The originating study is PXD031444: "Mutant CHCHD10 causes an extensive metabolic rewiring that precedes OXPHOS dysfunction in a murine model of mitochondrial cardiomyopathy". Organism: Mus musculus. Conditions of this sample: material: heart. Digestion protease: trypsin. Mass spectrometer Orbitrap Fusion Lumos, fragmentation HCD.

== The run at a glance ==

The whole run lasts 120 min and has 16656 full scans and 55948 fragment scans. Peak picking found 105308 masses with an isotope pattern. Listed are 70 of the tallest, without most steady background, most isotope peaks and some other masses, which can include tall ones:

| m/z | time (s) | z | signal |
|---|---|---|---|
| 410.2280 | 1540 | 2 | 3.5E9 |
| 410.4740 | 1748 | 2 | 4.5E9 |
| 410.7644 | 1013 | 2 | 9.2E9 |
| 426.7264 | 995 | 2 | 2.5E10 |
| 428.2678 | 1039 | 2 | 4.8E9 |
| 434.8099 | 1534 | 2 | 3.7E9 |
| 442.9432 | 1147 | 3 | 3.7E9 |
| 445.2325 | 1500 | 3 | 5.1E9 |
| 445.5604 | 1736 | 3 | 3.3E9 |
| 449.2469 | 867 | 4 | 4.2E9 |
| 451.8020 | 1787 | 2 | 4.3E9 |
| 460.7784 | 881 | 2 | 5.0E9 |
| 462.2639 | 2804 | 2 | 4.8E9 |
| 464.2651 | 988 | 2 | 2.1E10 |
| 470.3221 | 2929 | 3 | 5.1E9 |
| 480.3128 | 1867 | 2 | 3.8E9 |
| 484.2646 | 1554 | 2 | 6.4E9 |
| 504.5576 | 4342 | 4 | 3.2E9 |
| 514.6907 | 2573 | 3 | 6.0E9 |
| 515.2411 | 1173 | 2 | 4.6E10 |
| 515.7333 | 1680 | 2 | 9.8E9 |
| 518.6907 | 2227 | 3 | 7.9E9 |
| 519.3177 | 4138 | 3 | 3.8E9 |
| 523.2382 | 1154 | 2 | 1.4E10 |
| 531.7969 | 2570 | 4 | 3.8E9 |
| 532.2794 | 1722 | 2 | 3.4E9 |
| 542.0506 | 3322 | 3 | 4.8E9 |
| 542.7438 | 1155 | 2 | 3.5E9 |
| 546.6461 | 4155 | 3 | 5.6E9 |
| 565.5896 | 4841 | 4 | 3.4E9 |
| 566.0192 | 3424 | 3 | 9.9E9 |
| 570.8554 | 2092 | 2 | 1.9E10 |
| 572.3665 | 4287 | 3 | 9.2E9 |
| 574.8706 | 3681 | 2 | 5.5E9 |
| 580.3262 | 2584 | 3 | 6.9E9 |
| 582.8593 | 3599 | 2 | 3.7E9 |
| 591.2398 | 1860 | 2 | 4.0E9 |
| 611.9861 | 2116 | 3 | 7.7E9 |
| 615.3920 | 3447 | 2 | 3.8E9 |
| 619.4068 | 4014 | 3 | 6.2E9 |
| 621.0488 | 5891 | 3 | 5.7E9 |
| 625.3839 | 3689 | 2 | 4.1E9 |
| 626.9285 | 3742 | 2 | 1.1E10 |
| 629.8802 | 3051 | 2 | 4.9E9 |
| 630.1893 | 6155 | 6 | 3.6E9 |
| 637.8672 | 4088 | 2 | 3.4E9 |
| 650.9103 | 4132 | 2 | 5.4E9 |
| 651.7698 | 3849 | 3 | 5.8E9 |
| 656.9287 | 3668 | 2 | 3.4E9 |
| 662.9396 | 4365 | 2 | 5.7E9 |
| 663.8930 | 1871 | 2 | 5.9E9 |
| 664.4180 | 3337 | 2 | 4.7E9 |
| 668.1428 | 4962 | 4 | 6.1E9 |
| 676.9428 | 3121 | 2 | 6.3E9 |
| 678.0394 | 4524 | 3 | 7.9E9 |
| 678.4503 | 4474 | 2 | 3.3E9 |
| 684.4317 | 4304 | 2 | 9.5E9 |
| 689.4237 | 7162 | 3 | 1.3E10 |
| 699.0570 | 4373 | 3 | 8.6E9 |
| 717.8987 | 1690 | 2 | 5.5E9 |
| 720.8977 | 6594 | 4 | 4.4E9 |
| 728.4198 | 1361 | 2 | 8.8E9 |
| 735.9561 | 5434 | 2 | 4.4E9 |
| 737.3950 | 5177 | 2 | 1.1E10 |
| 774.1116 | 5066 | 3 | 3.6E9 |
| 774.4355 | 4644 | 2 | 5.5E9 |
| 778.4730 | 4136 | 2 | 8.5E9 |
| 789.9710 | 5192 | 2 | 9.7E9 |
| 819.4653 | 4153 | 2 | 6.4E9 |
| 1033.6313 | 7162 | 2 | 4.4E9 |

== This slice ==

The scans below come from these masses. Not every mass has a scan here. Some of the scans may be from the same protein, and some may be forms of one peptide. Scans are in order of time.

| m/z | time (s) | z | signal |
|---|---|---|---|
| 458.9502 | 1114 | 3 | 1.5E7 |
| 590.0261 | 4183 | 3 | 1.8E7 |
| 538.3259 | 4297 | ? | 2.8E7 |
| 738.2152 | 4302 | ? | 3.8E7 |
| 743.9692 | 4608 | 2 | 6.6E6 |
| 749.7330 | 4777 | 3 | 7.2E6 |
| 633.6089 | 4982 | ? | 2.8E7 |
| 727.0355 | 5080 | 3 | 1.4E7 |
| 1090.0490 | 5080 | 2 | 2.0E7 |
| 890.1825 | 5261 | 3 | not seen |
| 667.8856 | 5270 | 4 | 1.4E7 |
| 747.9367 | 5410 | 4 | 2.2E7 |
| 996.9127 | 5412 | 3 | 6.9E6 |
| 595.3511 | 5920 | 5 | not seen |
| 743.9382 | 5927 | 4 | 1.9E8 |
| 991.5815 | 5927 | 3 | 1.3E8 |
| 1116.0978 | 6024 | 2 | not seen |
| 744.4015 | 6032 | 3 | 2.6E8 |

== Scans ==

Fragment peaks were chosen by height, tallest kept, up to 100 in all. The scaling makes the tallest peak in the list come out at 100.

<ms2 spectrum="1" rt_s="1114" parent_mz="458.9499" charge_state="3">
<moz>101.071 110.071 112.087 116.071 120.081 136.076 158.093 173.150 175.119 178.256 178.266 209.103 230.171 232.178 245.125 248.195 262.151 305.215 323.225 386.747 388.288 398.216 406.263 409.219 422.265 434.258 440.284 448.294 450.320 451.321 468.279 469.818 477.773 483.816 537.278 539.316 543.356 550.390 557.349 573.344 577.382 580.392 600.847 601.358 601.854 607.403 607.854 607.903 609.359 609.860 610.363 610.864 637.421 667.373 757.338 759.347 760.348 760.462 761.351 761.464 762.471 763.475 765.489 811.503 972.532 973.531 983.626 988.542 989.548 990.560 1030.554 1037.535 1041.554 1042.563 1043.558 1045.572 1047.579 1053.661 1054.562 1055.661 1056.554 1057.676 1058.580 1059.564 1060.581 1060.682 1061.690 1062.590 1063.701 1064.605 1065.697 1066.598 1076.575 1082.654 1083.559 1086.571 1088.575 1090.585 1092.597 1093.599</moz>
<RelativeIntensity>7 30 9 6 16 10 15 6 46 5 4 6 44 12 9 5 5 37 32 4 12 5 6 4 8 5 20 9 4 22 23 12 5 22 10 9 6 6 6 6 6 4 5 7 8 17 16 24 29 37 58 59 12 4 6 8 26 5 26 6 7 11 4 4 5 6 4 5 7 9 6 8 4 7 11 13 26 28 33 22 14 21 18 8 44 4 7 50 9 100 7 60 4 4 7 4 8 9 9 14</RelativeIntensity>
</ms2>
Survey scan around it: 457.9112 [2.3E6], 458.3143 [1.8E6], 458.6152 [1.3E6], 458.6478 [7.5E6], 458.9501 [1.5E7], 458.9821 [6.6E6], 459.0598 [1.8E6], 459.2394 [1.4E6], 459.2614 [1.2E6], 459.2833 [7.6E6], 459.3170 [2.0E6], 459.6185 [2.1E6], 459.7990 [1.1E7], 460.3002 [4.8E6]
Fragment matches: 175.12 y1; 262.15 y2; 409.22 y3; 537.28 y5; 406.26 b1; 448.29 b3^2; 483.82 b4^2; 557.35 b5^2; 158.09 y1-NH3; 245.13 y2-NH3; 112.09 imm(R-NH3); 120.08 imm(F); 305.22 intact tag
First choice: (tmtpro)-TK(tmtpro)GAFSR
Probability: 0.90
Could also be: none in contention

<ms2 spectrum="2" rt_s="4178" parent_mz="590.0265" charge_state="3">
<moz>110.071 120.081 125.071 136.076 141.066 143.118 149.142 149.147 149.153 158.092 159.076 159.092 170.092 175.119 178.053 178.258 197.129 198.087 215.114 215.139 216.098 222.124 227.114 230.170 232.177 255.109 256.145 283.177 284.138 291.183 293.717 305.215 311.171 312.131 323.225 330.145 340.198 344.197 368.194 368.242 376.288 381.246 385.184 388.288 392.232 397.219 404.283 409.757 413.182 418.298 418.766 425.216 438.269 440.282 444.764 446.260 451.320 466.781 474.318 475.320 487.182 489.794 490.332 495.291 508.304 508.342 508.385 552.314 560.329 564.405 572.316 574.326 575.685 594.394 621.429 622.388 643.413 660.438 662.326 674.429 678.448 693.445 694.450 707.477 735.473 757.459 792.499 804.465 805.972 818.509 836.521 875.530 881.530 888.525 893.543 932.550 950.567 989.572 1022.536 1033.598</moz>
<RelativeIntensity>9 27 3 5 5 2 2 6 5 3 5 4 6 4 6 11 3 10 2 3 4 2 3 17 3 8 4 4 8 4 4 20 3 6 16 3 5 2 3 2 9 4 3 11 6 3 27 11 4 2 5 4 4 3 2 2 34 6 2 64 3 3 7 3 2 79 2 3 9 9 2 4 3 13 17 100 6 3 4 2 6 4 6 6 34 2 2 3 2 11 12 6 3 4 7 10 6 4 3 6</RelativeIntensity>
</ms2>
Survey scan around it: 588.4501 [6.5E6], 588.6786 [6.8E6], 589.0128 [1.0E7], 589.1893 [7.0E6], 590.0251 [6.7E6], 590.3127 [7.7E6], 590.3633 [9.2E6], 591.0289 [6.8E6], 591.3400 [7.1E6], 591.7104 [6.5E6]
Fragment matches: 451.32 y1; 508.34 y2; 621.43 y3; 678.45 y4; 836.52 y6; 418.77 y6^2; 893.54 y7; 950.57 y8; 1033.60 y9; 404.28 b1; 475.32 b2; 622.39 b3; 735.47 b4; 818.51 b5; 875.53 b6; 932.55 b7; 989.57 b8; 490.33 y2-H2O; 660.44 y4-H2O; 381.25 y5-H2O^2; 409.76 y6-H2O^2; 438.27 y7-H2O^2; 466.78 y8-H2O^2; 376.29 a1; 594.39 a3; 707.48 a4; 141.07 internal-T(-h2o)G; 159.08 internal-GT; 197.13 internal-IT(-h2o); 198.09 internal-T(-h2o)GG; 216.10 internal-GGT; 255.11 internal-T(-h2o)GGG; 311.17 internal-IT(-h2o)GG; 344.20 internal-FIT(-h2o); 120.08 imm(F); 305.22 intact tag
First choice: (tmtpro)-VAFIT(-h2o)GGGTGLGK(tmtpro)
Probability: 0.85
Could also be: (tmtpro)-VAFITGGGT(-h2o)GLGK(tmtpro) (prob. 0.05)
Too few site-determining ions to place the modification firmly.

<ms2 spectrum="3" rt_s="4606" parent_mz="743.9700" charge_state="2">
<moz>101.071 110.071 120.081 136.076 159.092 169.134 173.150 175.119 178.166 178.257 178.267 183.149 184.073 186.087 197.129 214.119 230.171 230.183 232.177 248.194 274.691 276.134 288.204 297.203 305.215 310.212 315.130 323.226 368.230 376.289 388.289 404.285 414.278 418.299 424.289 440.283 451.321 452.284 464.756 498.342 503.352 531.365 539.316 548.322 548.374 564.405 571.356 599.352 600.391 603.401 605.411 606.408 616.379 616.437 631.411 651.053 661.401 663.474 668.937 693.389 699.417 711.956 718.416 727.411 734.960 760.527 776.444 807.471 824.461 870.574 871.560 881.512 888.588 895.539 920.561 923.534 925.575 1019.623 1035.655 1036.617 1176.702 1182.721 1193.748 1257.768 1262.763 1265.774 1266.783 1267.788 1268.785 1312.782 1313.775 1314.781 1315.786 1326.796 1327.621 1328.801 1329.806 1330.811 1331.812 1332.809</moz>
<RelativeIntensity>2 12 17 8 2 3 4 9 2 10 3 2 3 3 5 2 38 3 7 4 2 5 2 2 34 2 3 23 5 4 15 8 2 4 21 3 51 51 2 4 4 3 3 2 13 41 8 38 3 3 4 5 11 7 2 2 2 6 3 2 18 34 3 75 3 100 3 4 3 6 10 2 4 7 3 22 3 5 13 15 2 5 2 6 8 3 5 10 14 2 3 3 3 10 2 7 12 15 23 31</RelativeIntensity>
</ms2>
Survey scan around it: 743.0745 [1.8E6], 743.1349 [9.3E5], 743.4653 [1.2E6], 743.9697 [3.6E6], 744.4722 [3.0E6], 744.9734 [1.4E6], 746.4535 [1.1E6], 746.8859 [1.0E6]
Fragment matches: 451.32 y1; 564.41 y2; 663.47 y3; 760.53 y4; 888.59 y5; 1035.66 y6; 452.28 b1; 599.35 b2; 727.41 b3; 824.46 b4; 923.53 b5; 1036.62 b6; 871.56 y5-NH3; 424.29 a1; 571.36 a2; 699.42 a3; 895.54 a5; 734.96 prec-H2O^2; 169.13 internal-PV-CO; 197.13 internal-PV; 276.13 internal-FQ; 310.21 internal-PVL; 101.07 imm(Q); 120.08 imm(F); 305.22 intact tag
First choice: (tmtpro)-FFQPVLK(tmtpro)
Probability: 0.99
Could also be: none in contention

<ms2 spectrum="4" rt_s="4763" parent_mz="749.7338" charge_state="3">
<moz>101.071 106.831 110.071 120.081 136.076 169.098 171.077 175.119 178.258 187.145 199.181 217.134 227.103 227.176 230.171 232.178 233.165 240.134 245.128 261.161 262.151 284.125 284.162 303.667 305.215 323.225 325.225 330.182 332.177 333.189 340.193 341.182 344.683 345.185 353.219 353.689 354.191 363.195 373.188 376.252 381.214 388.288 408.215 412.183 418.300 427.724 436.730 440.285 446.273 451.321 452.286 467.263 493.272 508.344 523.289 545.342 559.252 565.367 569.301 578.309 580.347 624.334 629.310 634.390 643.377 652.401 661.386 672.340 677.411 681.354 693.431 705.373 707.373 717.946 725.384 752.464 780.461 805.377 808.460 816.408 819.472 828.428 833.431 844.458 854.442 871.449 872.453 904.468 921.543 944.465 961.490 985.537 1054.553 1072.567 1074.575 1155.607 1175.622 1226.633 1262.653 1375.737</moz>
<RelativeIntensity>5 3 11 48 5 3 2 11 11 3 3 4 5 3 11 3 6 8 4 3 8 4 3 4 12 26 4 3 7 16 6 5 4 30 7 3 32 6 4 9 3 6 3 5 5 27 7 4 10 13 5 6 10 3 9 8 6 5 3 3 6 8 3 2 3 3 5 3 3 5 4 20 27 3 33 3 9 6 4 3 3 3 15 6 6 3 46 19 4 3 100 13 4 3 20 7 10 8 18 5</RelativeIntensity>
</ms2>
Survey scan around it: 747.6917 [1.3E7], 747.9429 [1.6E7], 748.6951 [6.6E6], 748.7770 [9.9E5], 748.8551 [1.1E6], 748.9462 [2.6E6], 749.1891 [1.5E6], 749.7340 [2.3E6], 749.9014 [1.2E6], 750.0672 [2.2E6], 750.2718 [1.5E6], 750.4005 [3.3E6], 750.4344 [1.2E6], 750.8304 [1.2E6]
Fragment matches: 175.12 y1; 262.15 y2; 333.19 y3; 446.27 y4; 545.34 y5; 705.37 y6; 833.43 y7; 904.47 y8; 961.49 y9; 1074.58 y10; 1175.62 y11; 1262.65 y12; 1375.74 y13; 376.25 b1; 523.29 b2; 624.33 b3; 725.38 b4; 872.45 b5; 985.54 b6; 1072.57 b7; 245.13 y2-NH3; 816.41 y7-NH3; 408.22 y7-H2O^2; 944.47 y9-NH3; 661.39 b4-CH4SO; 707.37 b4-H2O; 854.44 b5-H2O; 921.54 b6-CH4SO; 1054.55 b7-H2O; 1155.61 b8-H2O; 844.46 a5; 233.17 internal-FL-CO; 261.16 internal-FL; 373.19 internal-C(cam)VI; 101.07 imm(Q); 120.08 imm(F); 305.22 intact tag
First choice: (tmtpro)-AM(ox)TTFLSTLGAQC(cam)VIASR
Probability: 0.99
Could also be: none in contention

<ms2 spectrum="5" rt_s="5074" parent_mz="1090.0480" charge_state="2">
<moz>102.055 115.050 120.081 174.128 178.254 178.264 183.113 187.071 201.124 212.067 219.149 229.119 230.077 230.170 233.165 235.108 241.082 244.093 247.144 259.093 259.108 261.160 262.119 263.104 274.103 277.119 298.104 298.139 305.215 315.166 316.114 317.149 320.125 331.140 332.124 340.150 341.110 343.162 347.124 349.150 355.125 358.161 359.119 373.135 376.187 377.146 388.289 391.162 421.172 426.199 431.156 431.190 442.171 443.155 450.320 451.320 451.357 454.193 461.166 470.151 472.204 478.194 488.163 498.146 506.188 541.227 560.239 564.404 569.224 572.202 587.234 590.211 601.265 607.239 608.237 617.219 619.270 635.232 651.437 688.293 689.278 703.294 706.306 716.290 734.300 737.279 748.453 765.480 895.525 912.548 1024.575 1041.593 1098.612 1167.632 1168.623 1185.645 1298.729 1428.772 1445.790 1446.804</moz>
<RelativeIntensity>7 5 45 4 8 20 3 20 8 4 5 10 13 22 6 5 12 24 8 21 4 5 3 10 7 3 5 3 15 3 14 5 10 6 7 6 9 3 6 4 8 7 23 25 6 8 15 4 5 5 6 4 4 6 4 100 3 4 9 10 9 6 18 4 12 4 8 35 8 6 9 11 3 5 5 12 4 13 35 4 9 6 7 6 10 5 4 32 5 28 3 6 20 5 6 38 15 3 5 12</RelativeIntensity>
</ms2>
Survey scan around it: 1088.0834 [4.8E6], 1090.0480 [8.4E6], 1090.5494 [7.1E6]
Fragment matches: 451.32 y1; 564.40 y2; 651.44 y3; 765.48 y4; 912.55 y5; 1041.59 y6; 1098.61 y7; 1185.65 y8; 1298.73 y9; 1445.79 y10; 263.10 b2; 320.13 b3; 377.15 b4; 506.19 b5; 635.23 b6; 734.30 b7; 748.45 y4-NH3; 895.53 y5-NH3; 1167.63 y8-H2O; 1168.62 y8-NH3; 1428.77 y10-NH3; 617.22 b6-H2O; 716.29 b7-H2O; 235.11 a2; 349.15 a4; 478.19 a5; 607.24 a6; 706.31 a7; 115.05 internal-GG; 183.11 internal-LS-H2O; 187.07 internal-GE; 201.12 internal-LS; 219.15 internal-VF-CO; 229.12 internal-EV; 230.08 internal-DGG; 233.17 internal-FL-CO; 241.08 internal-EE-H2O; 244.09 internal-GGE; 247.14 internal-VF; 259.09 internal-EE; 259.11 internal-EF-H2O; 261.16 internal-FL; 262.12 internal-FN; 274.10 internal-SGE; 277.12 internal-EF; 298.10 internal-GEE-H2O; 315.17 internal-NSL; 316.11 internal-GEE; 340.15 internal-EEV-H2O; 358.16 internal-EEV; 359.12 internal-DGGE; 373.14 internal-GGEE; 376.19 internal-EVF; 391.16 internal-EFN; 421.17 internal-SGEF; 102.06 imm(E); 120.08 imm(F); 305.22 intact tag
First choice: FDGGEEVFLSGEFNSLK(tmtpro)
Probability: 0.99
Could also be: none in contention

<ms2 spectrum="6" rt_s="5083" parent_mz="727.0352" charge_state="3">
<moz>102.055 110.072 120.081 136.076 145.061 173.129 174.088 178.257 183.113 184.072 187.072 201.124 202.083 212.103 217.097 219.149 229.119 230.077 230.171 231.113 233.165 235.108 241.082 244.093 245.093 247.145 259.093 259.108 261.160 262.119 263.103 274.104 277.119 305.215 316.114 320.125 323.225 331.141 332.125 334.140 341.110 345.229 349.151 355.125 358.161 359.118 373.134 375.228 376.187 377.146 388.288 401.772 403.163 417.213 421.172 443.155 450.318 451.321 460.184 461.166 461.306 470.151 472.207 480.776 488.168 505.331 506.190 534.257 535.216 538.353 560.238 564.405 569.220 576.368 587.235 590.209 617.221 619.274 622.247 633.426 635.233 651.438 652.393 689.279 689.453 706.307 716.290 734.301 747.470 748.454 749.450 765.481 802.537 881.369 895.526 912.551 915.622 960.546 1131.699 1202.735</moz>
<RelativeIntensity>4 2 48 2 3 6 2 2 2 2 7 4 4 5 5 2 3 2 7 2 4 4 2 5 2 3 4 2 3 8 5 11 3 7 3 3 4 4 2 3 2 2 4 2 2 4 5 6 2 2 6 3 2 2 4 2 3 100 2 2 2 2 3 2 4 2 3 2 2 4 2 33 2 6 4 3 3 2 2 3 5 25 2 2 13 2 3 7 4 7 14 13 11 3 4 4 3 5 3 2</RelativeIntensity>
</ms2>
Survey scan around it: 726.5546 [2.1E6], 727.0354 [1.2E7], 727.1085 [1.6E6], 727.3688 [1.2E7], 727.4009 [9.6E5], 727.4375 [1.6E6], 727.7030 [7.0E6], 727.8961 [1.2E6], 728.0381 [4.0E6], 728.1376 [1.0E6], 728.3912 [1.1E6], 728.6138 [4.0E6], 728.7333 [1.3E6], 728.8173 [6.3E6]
Same neutral mass as scan 5, at another charge and at about the same time. Shared peaks include scan 5's b5, b6, b7, y1, y2, y3, y4 and y5.
Fragment matches: 451.32 y1; 564.41 y2; 651.44 y3; 765.48 y4; 912.55 y5; 263.10 b2; 320.13 b3; 377.15 b4; 506.19 b5; 635.23 b6; 734.30 b7; 881.37 b8; 633.43 y3-H2O; 747.47 y4-H2O; 748.45 y4-NH3; 895.53 y5-NH3; 245.09 b2-H2O; 617.22 b6-H2O; 716.29 b7-H2O; 235.11 a2; 349.15 a4; 706.31 a7; 145.06 internal-SG; 173.13 internal-LS-CO; 174.09 internal-NS-CO; 183.11 internal-LS-H2O; 184.07 internal-NS-H2O; 187.07 internal-GE; 201.12 internal-LS; 202.08 internal-NS; 219.15 internal-VF-CO; 229.12 internal-EV; 230.08 internal-DGG; 233.17 internal-FL-CO; 241.08 internal-EE-H2O; 244.09 internal-GGE; 247.15 internal-VF; 259.09 internal-EE; 259.11 internal-EF-H2O; 261.16 internal-FL; 262.12 internal-FN; 274.10 internal-SGE; 277.12 internal-EF; 316.11 internal-GEE; 334.14 internal-GEF; 358.16 internal-EEV; 359.12 internal-DGGE; 373.13 internal-GGEE; 376.19 internal-EVF; 421.17 internal-SGEF; 102.06 imm(E); 120.08 imm(F); 305.22 intact tag
First choice: FDGGEEVFLSGEFNSLK(tmtpro)
Probability: 0.99
Could also be: none in contention

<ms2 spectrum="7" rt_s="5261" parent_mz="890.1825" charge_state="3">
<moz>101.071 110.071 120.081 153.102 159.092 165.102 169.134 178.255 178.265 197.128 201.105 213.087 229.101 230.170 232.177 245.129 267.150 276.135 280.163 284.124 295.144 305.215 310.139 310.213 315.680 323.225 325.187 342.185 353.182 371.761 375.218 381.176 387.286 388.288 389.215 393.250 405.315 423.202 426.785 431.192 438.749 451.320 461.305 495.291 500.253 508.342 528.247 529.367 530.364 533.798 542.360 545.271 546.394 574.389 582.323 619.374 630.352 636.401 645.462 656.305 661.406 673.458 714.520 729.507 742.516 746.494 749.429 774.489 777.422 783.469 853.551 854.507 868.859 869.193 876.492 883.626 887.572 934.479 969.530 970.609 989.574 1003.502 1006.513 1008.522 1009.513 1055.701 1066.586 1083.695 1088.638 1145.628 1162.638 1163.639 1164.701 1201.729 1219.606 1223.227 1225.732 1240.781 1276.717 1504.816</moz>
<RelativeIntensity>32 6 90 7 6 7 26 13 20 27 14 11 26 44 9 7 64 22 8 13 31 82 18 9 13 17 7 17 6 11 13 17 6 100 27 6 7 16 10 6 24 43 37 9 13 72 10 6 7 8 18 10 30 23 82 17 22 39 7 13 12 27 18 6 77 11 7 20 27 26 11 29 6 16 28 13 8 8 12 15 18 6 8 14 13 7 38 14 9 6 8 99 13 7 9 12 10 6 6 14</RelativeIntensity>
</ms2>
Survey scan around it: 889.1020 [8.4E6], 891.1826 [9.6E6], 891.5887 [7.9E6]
Fragment matches: 451.32 y1; 508.34 y2; 636.40 y3; 783.47 y4; 854.51 y5; 969.53 y6; 1066.59 y7; 533.80 y7^2; 1163.64 y8; 582.32 y8^2; 1276.72 y9; 1504.82 y11; 295.14 b2; 423.20 b3; 1164.70 b7; 619.37 y3-NH3; 1145.63 y8-H2O; 630.35 y9-NH3^2; 267.15 a2; 284.12 internal-PDA; 310.14 internal-PPD; 310.21 internal-PVL; 325.19 internal-QPV; 342.19 internal-PML; 381.18 internal-PPDA; 431.19 internal-PDAF; 528.25 internal-PPDAF; 645.46 internal-VLK(tmtpro); 656.31 internal-PPDAFQ; 661.41 internal-K(tmtpro)PM; 742.52 internal-PVLK(tmtpro); 774.49 internal-LK(tmtpro)PM; 970.61 internal-PVLK(tmtpro)PM; 101.07 imm(Q); 120.08 imm(F); 305.22 intact tag
First choice: FFQPVLK(tmtpro)PMLPPDAFQGK(tmtpro)
Probability: 0.99
Could also be: none in contention

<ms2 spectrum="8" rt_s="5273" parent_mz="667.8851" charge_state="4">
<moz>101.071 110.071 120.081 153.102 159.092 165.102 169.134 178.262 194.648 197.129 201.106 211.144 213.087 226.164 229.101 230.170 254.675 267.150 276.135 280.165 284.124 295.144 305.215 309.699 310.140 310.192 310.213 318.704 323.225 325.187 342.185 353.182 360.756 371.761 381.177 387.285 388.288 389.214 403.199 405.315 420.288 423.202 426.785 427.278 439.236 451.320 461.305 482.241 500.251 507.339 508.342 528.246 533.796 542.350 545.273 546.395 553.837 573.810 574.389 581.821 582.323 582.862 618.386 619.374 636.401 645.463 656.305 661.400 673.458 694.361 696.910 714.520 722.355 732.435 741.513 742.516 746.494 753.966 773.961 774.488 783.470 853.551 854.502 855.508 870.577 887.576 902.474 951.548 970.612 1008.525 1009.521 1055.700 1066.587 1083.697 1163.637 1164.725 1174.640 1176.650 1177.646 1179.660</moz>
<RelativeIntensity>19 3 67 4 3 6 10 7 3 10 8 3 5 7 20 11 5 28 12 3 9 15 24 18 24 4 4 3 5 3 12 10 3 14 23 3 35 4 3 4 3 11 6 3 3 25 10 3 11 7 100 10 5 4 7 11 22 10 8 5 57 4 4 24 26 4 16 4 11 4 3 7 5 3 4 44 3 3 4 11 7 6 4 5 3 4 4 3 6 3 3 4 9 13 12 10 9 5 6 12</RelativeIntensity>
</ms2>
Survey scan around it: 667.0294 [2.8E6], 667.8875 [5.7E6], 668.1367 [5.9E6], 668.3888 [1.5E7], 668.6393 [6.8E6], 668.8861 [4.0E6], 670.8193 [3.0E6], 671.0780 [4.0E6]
Same neutral mass as scan 7, in a different charge state and at about the same time. Recurring here: that scan's y2, y3, y4, y5, y7, y7^2, y8 and y8^2.
Fragment matches: 451.32 y1; 226.16 y1^2; 508.34 y2; 254.68 y2^2; 636.40 y3; 318.70 y3^2; 783.47 y4; 854.50 y5; 1066.59 y7; 533.80 y7^2; 1163.64 y8; 582.32 y8^2; 295.14 b2; 423.20 b3; 582.86 b7^2; 696.91 b9^2; 618.39 y3-H2O; 619.37 y3-NH3; 310.19 y3-NH3^2; 573.81 y8-NH3^2; 267.15 a2; 169.13 internal-PV-CO; 197.13 internal-PV; 201.11 internal-PM-CO; 211.14 internal-LP; 213.09 internal-PD; 229.10 internal-PM; 276.14 internal-FQ; 284.12 internal-PDA; 310.14 internal-PPD; 310.21 internal-PVL; 325.19 internal-QPV; 342.19 internal-PML; 381.18 internal-PPDA; 439.24 internal-PMLP; 528.25 internal-PPDAF; 546.40 internal-LK(tmtpro); 645.46 internal-VLK(tmtpro); 656.31 internal-PPDAFQ; 661.40 internal-K(tmtpro)PM; 742.52 internal-PVLK(tmtpro); 774.49 internal-LK(tmtpro)PM; 970.61 internal-PVLK(tmtpro)PM; 101.07 imm(Q); 120.08 imm(F); 305.22 intact tag; 855.51 y5 isotope
First choice: FFQPVLK(tmtpro)PMLPPDAFQGK(tmtpro)
Probability: 0.99
Could also be: none in contention

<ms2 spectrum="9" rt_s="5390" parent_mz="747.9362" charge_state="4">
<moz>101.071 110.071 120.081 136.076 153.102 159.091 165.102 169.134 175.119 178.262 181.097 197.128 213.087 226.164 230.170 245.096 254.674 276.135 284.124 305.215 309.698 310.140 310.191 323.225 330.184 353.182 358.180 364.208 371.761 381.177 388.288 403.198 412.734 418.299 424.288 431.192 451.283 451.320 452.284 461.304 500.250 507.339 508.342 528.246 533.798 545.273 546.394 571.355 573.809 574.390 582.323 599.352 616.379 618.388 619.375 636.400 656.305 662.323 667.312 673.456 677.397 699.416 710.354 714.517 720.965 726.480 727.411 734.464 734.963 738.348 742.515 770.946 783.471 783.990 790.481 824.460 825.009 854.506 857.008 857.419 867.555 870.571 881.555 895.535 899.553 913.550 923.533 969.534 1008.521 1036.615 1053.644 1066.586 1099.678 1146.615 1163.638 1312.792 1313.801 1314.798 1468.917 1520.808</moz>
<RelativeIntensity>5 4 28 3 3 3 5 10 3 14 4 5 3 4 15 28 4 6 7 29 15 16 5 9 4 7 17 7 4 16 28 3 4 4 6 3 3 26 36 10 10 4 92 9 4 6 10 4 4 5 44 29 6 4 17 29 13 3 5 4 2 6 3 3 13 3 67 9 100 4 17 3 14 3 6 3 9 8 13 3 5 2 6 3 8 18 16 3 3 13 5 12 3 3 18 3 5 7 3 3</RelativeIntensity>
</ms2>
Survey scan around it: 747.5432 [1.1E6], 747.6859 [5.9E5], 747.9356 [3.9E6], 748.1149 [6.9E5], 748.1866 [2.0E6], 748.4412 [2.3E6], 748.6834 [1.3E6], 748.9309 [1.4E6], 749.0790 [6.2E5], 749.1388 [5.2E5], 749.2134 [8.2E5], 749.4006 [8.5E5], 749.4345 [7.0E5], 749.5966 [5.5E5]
Against scan 7, this peptide measures about 320.19 Da heavier. The peaks in common include scan 7's y3, y4, y5, y6, y7, y7^2, y8 and y8^2.
Fragment matches: 451.32 y1; 226.16 y1^2; 508.34 y2; 254.67 y2^2; 636.40 y3; 783.47 y4; 854.51 y5; 969.53 y6; 1066.59 y7; 533.80 y7^2; 1163.64 y8; 582.32 y8^2; 1520.81 y11; 452.28 b1; 599.35 b2; 727.41 b3; 824.46 b4; 923.53 b5; 1036.62 b6; 1468.92 b7; 734.96 b7^2; 857.01 b9^2; 913.55 b10^2; 618.39 y3-H2O; 619.38 y3-NH3; 310.19 y3-NH3^2; 1146.62 y8-NH3; 573.81 y8-NH3^2; 424.29 a1; 571.36 a2; 699.42 a3; 895.54 a5; 169.13 internal-PV-CO; 197.13 internal-PV; 213.09 internal-PD; 245.10 internal-PM(ox); 276.14 internal-FQ; 284.12 internal-PDA; 310.14 internal-PPD; 358.18 internal-PM(ox)L; 381.18 internal-PPDA; 431.19 internal-PDAF; 528.25 internal-PPDAF; 546.39 internal-LK(tmtpro); 656.31 internal-PPDAFQ; 667.31 internal-PM(ox)LPPD; 677.40 internal-K(tmtpro)PM(ox); 742.52 internal-PVLK(tmtpro); 790.48 internal-LK(tmtpro)PM(ox); 101.07 imm(Q); 120.08 imm(F); 305.22 intact tag
First choice: (tmtpro)-FFQPVLK(tmtpro)PM(ox)LPPDAFQGK(tmtpro)
Probability: 0.99
Could also be: none in contention

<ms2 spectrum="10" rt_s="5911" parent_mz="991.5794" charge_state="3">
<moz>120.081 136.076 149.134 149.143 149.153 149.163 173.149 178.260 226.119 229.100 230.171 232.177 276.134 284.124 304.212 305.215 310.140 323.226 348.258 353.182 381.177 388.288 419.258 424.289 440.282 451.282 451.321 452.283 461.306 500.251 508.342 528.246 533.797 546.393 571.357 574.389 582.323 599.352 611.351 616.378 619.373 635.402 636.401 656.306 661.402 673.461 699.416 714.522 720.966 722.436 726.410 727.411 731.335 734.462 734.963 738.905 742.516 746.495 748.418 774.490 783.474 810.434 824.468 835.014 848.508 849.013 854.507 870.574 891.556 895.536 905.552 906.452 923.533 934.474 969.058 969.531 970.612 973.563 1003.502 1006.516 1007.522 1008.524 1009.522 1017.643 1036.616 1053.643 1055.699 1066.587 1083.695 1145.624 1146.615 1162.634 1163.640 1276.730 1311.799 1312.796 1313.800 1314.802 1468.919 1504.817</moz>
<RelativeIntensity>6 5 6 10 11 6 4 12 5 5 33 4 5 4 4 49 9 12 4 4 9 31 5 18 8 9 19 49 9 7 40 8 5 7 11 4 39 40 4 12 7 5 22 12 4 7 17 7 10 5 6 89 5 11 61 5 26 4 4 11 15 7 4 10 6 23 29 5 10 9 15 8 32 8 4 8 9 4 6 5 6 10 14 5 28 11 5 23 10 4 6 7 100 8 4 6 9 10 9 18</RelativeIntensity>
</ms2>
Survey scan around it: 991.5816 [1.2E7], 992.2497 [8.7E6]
Compared with scan 7, the neutral mass is about 304.19 Da heavier. The peaks in common include that scan's y5, y6, y7, y7^2, y8, y8^2, y9 and y11. Shifted by that mass: that scan's b7 to 1468.92.
Fragment matches: 451.32 y1; 508.34 y2; 636.40 y3; 783.47 y4; 854.51 y5; 969.53 y6; 1066.59 y7; 533.80 y7^2; 1163.64 y8; 582.32 y8^2; 1276.73 y9; 1504.82 y11; 969.06 y12^2; 452.28 b1; 599.35 b2; 727.41 b3; 824.47 b4; 923.53 b5; 1036.62 b6; 1468.92 b7; 734.96 b7^2; 849.01 b9^2; 905.55 b10^2; 619.37 y3-NH3; 1145.62 y8-H2O; 1146.62 y8-NH3; 774.49 b8-H2O^2; 424.29 a1; 571.36 a2; 699.42 a3; 895.54 a5; 226.12 internal-QP; 229.10 internal-PM; 276.13 internal-FQ; 284.12 internal-PDA; 310.14 internal-PPD; 381.18 internal-PPDA; 528.25 internal-PPDAF; 546.39 internal-LK(tmtpro); 656.31 internal-PPDAFQ; 661.40 internal-K(tmtpro)PM; 742.52 internal-PVLK(tmtpro); 970.61 internal-PVLK(tmtpro)PM; 120.08 imm(F); 305.22 intact tag
First choice: (tmtpro)-FFQPVLK(tmtpro)PMLPPDAFQGK(tmtpro)
Probability: 0.99
Could also be: none in contention

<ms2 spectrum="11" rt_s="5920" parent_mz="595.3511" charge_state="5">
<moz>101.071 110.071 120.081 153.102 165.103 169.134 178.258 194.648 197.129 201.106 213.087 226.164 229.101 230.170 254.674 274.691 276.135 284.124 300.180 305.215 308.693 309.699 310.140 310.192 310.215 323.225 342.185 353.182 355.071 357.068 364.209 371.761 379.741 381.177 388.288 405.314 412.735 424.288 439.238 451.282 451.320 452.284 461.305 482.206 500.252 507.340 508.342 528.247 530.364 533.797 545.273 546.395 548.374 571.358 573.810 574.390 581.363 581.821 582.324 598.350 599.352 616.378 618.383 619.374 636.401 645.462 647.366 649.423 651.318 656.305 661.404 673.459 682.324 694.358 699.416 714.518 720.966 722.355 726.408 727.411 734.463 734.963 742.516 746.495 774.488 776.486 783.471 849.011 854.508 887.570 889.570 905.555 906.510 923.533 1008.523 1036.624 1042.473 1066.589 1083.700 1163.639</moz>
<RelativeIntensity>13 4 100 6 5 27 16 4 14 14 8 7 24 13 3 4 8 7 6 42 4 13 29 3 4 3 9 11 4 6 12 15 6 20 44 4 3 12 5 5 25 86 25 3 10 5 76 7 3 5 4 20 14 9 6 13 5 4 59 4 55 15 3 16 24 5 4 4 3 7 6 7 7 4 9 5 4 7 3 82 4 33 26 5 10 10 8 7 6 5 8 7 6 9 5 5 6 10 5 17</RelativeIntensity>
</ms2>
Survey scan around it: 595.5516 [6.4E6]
The same neutral mass as scan 10, in a different charge state and at about the same time. Shared peaks include that scan's y2, y3, y4, y5, y7, y7^2, y8 and y8^2.
Fragment matches: 451.32 y1; 226.16 y1^2; 508.34 y2; 254.67 y2^2; 636.40 y3; 783.47 y4; 854.51 y5; 1066.59 y7; 533.80 y7^2; 1163.64 y8; 582.32 y8^2; 452.28 b1; 599.35 b2; 727.41 b3; 923.53 b5; 1036.62 b6; 734.96 b7^2; 849.01 b9^2; 905.56 b10^2; 619.37 y3-NH3; 310.19 y3-NH3^2; 573.81 y8-NH3^2; 906.51 b5-NH3; 774.49 b8-H2O^2; 424.29 a1; 571.36 a2; 699.42 a3; 169.13 internal-PV-CO; 197.13 internal-PV; 201.11 internal-PM-CO; 213.09 internal-PD; 229.10 internal-PM; 276.14 internal-FQ; 284.12 internal-PDA; 310.14 internal-PPD; 310.22 internal-PVL; 342.19 internal-PML; 381.18 internal-PPDA; 439.24 internal-PMLP; 528.25 internal-PPDAF; 530.36 internal-K(tmtpro)P; 546.40 internal-LK(tmtpro); 645.46 internal-VLK(tmtpro); 651.32 internal-PMLPPD; 656.31 internal-PPDAFQ; 661.40 internal-K(tmtpro)PM; 742.52 internal-PVLK(tmtpro); 101.07 imm(Q); 120.08 imm(F); 305.22 intact tag
First choice: (tmtpro)-FFQPVLK(tmtpro)PMLPPDAFQGK(tmtpro)
Probability: 0.99
Could also be: none in contention

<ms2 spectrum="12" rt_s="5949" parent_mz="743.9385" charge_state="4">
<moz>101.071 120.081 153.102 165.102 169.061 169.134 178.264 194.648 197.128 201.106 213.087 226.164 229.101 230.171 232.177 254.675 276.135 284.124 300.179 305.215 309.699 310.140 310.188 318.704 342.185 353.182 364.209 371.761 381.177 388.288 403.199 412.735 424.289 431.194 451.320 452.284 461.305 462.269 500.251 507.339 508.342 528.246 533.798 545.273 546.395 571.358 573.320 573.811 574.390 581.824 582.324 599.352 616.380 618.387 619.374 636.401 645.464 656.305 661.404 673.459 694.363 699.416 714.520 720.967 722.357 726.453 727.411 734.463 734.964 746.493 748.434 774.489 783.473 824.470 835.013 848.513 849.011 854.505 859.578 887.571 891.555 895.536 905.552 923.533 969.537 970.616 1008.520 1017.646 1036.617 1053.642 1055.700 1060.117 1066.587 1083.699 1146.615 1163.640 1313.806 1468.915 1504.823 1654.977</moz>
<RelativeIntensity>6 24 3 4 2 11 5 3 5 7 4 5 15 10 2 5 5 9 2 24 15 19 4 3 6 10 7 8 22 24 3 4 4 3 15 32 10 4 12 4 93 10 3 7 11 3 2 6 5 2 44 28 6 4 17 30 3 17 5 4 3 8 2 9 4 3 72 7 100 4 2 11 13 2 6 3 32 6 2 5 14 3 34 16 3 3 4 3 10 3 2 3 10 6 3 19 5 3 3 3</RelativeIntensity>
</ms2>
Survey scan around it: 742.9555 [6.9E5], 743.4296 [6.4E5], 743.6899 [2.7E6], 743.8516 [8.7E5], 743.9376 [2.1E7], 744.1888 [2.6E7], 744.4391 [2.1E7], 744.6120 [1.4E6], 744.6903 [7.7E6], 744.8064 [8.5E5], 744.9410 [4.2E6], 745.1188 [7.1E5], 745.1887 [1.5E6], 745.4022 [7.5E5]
The same neutral mass as scan 11, in a different charge state and at about the same time. Recurring here: that scan's y2^2, y3, y4, y5, y7, y7^2, y8 and y8^2.
Fragment matches: 451.32 y1; 226.16 y1^2; 508.34 y2; 254.68 y2^2; 636.40 y3; 318.70 y3^2; 783.47 y4; 854.51 y5; 969.54 y6; 1066.59 y7; 533.80 y7^2; 1163.64 y8; 582.32 y8^2; 1504.82 y11; 452.28 b1; 599.35 b2; 727.41 b3; 824.47 b4; 923.53 b5; 1036.62 b6; 1468.92 b7; 734.96 b7^2; 849.01 b9^2; 905.55 b10^2; 1060.12 b13^2; 618.39 y3-H2O; 619.37 y3-NH3; 310.19 y3-NH3^2; 1146.62 y8-NH3; 573.32 y8-H2O^2; 573.81 y8-NH3^2; 726.45 b7-NH3^2; 774.49 b8-H2O^2; 424.29 a1; 571.36 a2; 699.42 a3; 895.54 a5; 169.13 internal-PV-CO; 197.13 internal-PV; 201.11 internal-PM-CO; 213.09 internal-PD; 229.10 internal-PM; 276.14 internal-FQ; 284.12 internal-PDA; 310.14 internal-PPD; 342.19 internal-PML; 381.18 internal-PPDA; 431.19 internal-PDAF; 528.25 internal-PPDAF; 546.40 internal-LK(tmtpro); 645.46 internal-VLK(tmtpro); 656.31 internal-PPDAFQ; 661.40 internal-K(tmtpro)PM; 970.62 internal-PVLK(tmtpro)PM; 101.07 imm(Q); 120.08 imm(F); 305.22 intact tag
First choice: (tmtpro)-FFQPVLK(tmtpro)PMLPPDAFQGK(tmtpro)
Probability: 0.99
Could also be: none in contention

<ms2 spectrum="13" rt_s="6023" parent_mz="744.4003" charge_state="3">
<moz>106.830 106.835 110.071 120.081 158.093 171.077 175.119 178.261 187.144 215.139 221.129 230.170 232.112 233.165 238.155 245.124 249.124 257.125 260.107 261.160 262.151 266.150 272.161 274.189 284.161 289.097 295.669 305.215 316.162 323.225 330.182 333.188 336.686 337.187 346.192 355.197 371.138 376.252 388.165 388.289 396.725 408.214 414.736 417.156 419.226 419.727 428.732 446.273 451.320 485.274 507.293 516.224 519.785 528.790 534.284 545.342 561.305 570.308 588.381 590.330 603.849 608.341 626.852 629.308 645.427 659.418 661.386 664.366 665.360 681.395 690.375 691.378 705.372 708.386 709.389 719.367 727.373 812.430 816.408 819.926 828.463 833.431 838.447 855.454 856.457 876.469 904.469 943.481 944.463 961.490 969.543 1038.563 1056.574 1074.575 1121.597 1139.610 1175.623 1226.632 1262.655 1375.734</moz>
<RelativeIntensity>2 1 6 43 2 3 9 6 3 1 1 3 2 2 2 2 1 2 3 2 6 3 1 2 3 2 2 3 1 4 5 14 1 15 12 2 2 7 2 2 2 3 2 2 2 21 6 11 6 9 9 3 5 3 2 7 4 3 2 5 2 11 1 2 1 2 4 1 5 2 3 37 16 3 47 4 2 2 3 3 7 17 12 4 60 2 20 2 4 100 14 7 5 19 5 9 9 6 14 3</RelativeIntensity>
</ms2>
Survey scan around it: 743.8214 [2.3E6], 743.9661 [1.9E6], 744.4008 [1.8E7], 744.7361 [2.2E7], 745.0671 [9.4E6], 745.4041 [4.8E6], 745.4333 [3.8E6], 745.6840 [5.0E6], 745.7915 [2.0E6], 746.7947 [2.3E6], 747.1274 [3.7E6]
Against scan 4, this peptide measures about 16.00 Da lighter. Shared peaks include scan 4's y6, y7, y8, y9, y10, y11, y12 and y13. Moved by the same mass: scan 4's b2 to 507.29, b3 to 608.34, b4 to 709.39, b5 to 856.46, b6 to 969.54.
Fragment matches: 175.12 y1; 262.15 y2; 333.19 y3; 446.27 y4; 545.34 y5; 705.37 y6; 833.43 y7; 904.47 y8; 961.49 y9; 1074.58 y10; 1175.62 y11; 1262.66 y12; 1375.73 y13; 812.43 y15^2; 376.25 b1; 507.29 b2; 608.34 b3; 709.39 b4; 856.46 b5; 969.54 b6; 1056.57 b7; 158.09 y1-NH3; 245.12 y2-NH3; 316.16 y3-NH3; 816.41 y7-NH3; 408.21 y7-H2O^2; 943.48 y9-H2O; 944.46 y9-NH3; 528.79 y10-H2O^2; 590.33 b3-H2O; 691.38 b4-H2O; 838.45 b5-H2O; 1038.56 b7-H2O; 1139.61 b8-H2O; 681.40 a4; 828.46 a5; 187.14 internal-TL-CO; 215.14 internal-TL; 221.13 internal-TF-CO; 232.11 internal-C(cam)V-CO; 233.17 internal-FL-CO; 249.12 internal-TF; 257.13 internal-GAQ; 260.11 internal-C(cam)V; 261.16 internal-FL; 272.16 internal-TLG; 289.10 internal-QC(cam); 388.17 internal-QC(cam)V; 417.16 internal-GAQC(cam); 120.08 imm(F); 305.22 intact tag
First choice: (tmtpro)-AMTTFLSTLGAQC(cam)VIASR
Probability: 0.99
Could also be: none in contention

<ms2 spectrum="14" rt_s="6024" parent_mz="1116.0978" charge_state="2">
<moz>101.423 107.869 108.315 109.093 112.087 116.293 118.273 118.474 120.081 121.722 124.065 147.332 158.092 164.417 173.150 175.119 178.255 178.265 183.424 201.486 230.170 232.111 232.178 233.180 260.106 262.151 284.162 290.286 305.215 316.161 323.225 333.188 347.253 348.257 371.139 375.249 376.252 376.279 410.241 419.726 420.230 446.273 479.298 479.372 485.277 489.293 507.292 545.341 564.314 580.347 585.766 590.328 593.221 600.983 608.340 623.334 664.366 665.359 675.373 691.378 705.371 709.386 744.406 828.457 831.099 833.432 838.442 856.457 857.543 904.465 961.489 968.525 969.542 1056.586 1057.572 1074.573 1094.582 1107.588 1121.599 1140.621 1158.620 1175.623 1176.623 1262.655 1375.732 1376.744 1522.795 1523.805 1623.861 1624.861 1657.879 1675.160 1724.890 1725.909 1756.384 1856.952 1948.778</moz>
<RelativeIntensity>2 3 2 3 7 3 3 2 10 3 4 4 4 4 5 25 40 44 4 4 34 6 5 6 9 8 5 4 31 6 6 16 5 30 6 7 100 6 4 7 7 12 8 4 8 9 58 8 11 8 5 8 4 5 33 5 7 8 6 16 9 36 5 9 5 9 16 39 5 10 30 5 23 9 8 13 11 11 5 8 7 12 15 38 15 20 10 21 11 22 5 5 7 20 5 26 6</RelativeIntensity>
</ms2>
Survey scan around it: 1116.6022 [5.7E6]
Same neutral mass as scan 13, at another charge and at about the same time. Recurring here: scan 13's y6, y7, y8, y9, y10, y11, y12 and y13.
Fragment matches: 175.12 y1; 262.15 y2; 333.19 y3; 446.27 y4; 545.34 y5; 705.37 y6; 833.43 y7; 904.47 y8; 961.49 y9; 1074.57 y10; 1175.62 y11; 1262.66 y12; 1375.73 y13; 1522.80 y14; 1623.86 y15; 1724.89 y16; 376.25 b1; 507.29 b2; 608.34 b3; 709.39 b4; 856.46 b5; 969.54 b6; 158.09 y1-NH3; 316.16 y3-NH3; 590.33 b3-H2O; 691.38 b4-H2O; 838.44 b5-H2O; 348.26 a1; 479.30 a2; 580.35 a3; 828.46 a5; 1107.59 prec-NH3^2; 232.11 internal-C(cam)V-CO; 260.11 internal-C(cam)V; 112.09 imm(R-NH3); 120.08 imm(F); 305.22 intact tag; 1176.62 y11 isotope; 1376.74 y13 isotope; 1624.86 y15 isotope
First choice: (tmtpro)-AMTTFLSTLGAQC(cam)VIASR
Probability: 0.99
Could also be: none in contention

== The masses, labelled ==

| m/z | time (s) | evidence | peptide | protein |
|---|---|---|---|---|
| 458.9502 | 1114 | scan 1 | (tmtpro)-TK(tmtpro)GAFSR | Decr1 |
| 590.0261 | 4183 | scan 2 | (tmtpro)-VAFIT(-h2o)GGGTGLGK(tmtpro) (site uncertain) | Decr1 |
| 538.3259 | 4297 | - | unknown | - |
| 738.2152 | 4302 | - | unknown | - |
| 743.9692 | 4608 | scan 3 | (tmtpro)-FFQPVLK(tmtpro) | Decr1 |
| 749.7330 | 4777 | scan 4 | (tmtpro)-AM(ox)TTFLSTLGAQC(cam)VIASR | Decr1 |
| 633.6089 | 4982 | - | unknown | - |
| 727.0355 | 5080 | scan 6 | FDGGEEVFLSGEFNSLK(tmtpro) | Decr1 |
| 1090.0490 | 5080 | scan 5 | FDGGEEVFLSGEFNSLK(tmtpro) | Decr1 |
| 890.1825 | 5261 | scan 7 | FFQPVLK(tmtpro)PMLPPDAFQGK(tmtpro) | Decr1 |
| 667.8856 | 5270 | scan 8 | FFQPVLK(tmtpro)PMLPPDAFQGK(tmtpro) | Decr1 |
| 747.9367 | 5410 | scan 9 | (tmtpro)-FFQPVLK(tmtpro)PM(ox)LPPDAFQGK(tmtpro) | Decr1 |
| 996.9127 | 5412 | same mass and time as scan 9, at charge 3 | (tmtpro)-FFQPVLK(tmtpro)PM(ox)LPPDAFQGK(tmtpro) | Decr1 |
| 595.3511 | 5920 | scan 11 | (tmtpro)-FFQPVLK(tmtpro)PMLPPDAFQGK(tmtpro) | Decr1 |
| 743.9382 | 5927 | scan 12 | (tmtpro)-FFQPVLK(tmtpro)PMLPPDAFQGK(tmtpro) | Decr1 |
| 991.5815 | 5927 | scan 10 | (tmtpro)-FFQPVLK(tmtpro)PMLPPDAFQGK(tmtpro) | Decr1 |
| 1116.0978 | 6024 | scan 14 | (tmtpro)-AMTTFLSTLGAQC(cam)VIASR | Decr1 |
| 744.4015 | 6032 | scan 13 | (tmtpro)-AMTTFLSTLGAQC(cam)VIASR | Decr1 |

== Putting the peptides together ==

- Scans 1, 2, 3, 4, 5, 6, 7, 8, 9, 10, 11, 12, 13 and 14: 6 peptides of 2,4-dienoyl-CoA reductase [(3E)-enoyl-CoA-producing], mitochondrial (Decr1, Q9CQ62). These scans cover residues 43-91, 245-251 and 299-315 of its 335 residues.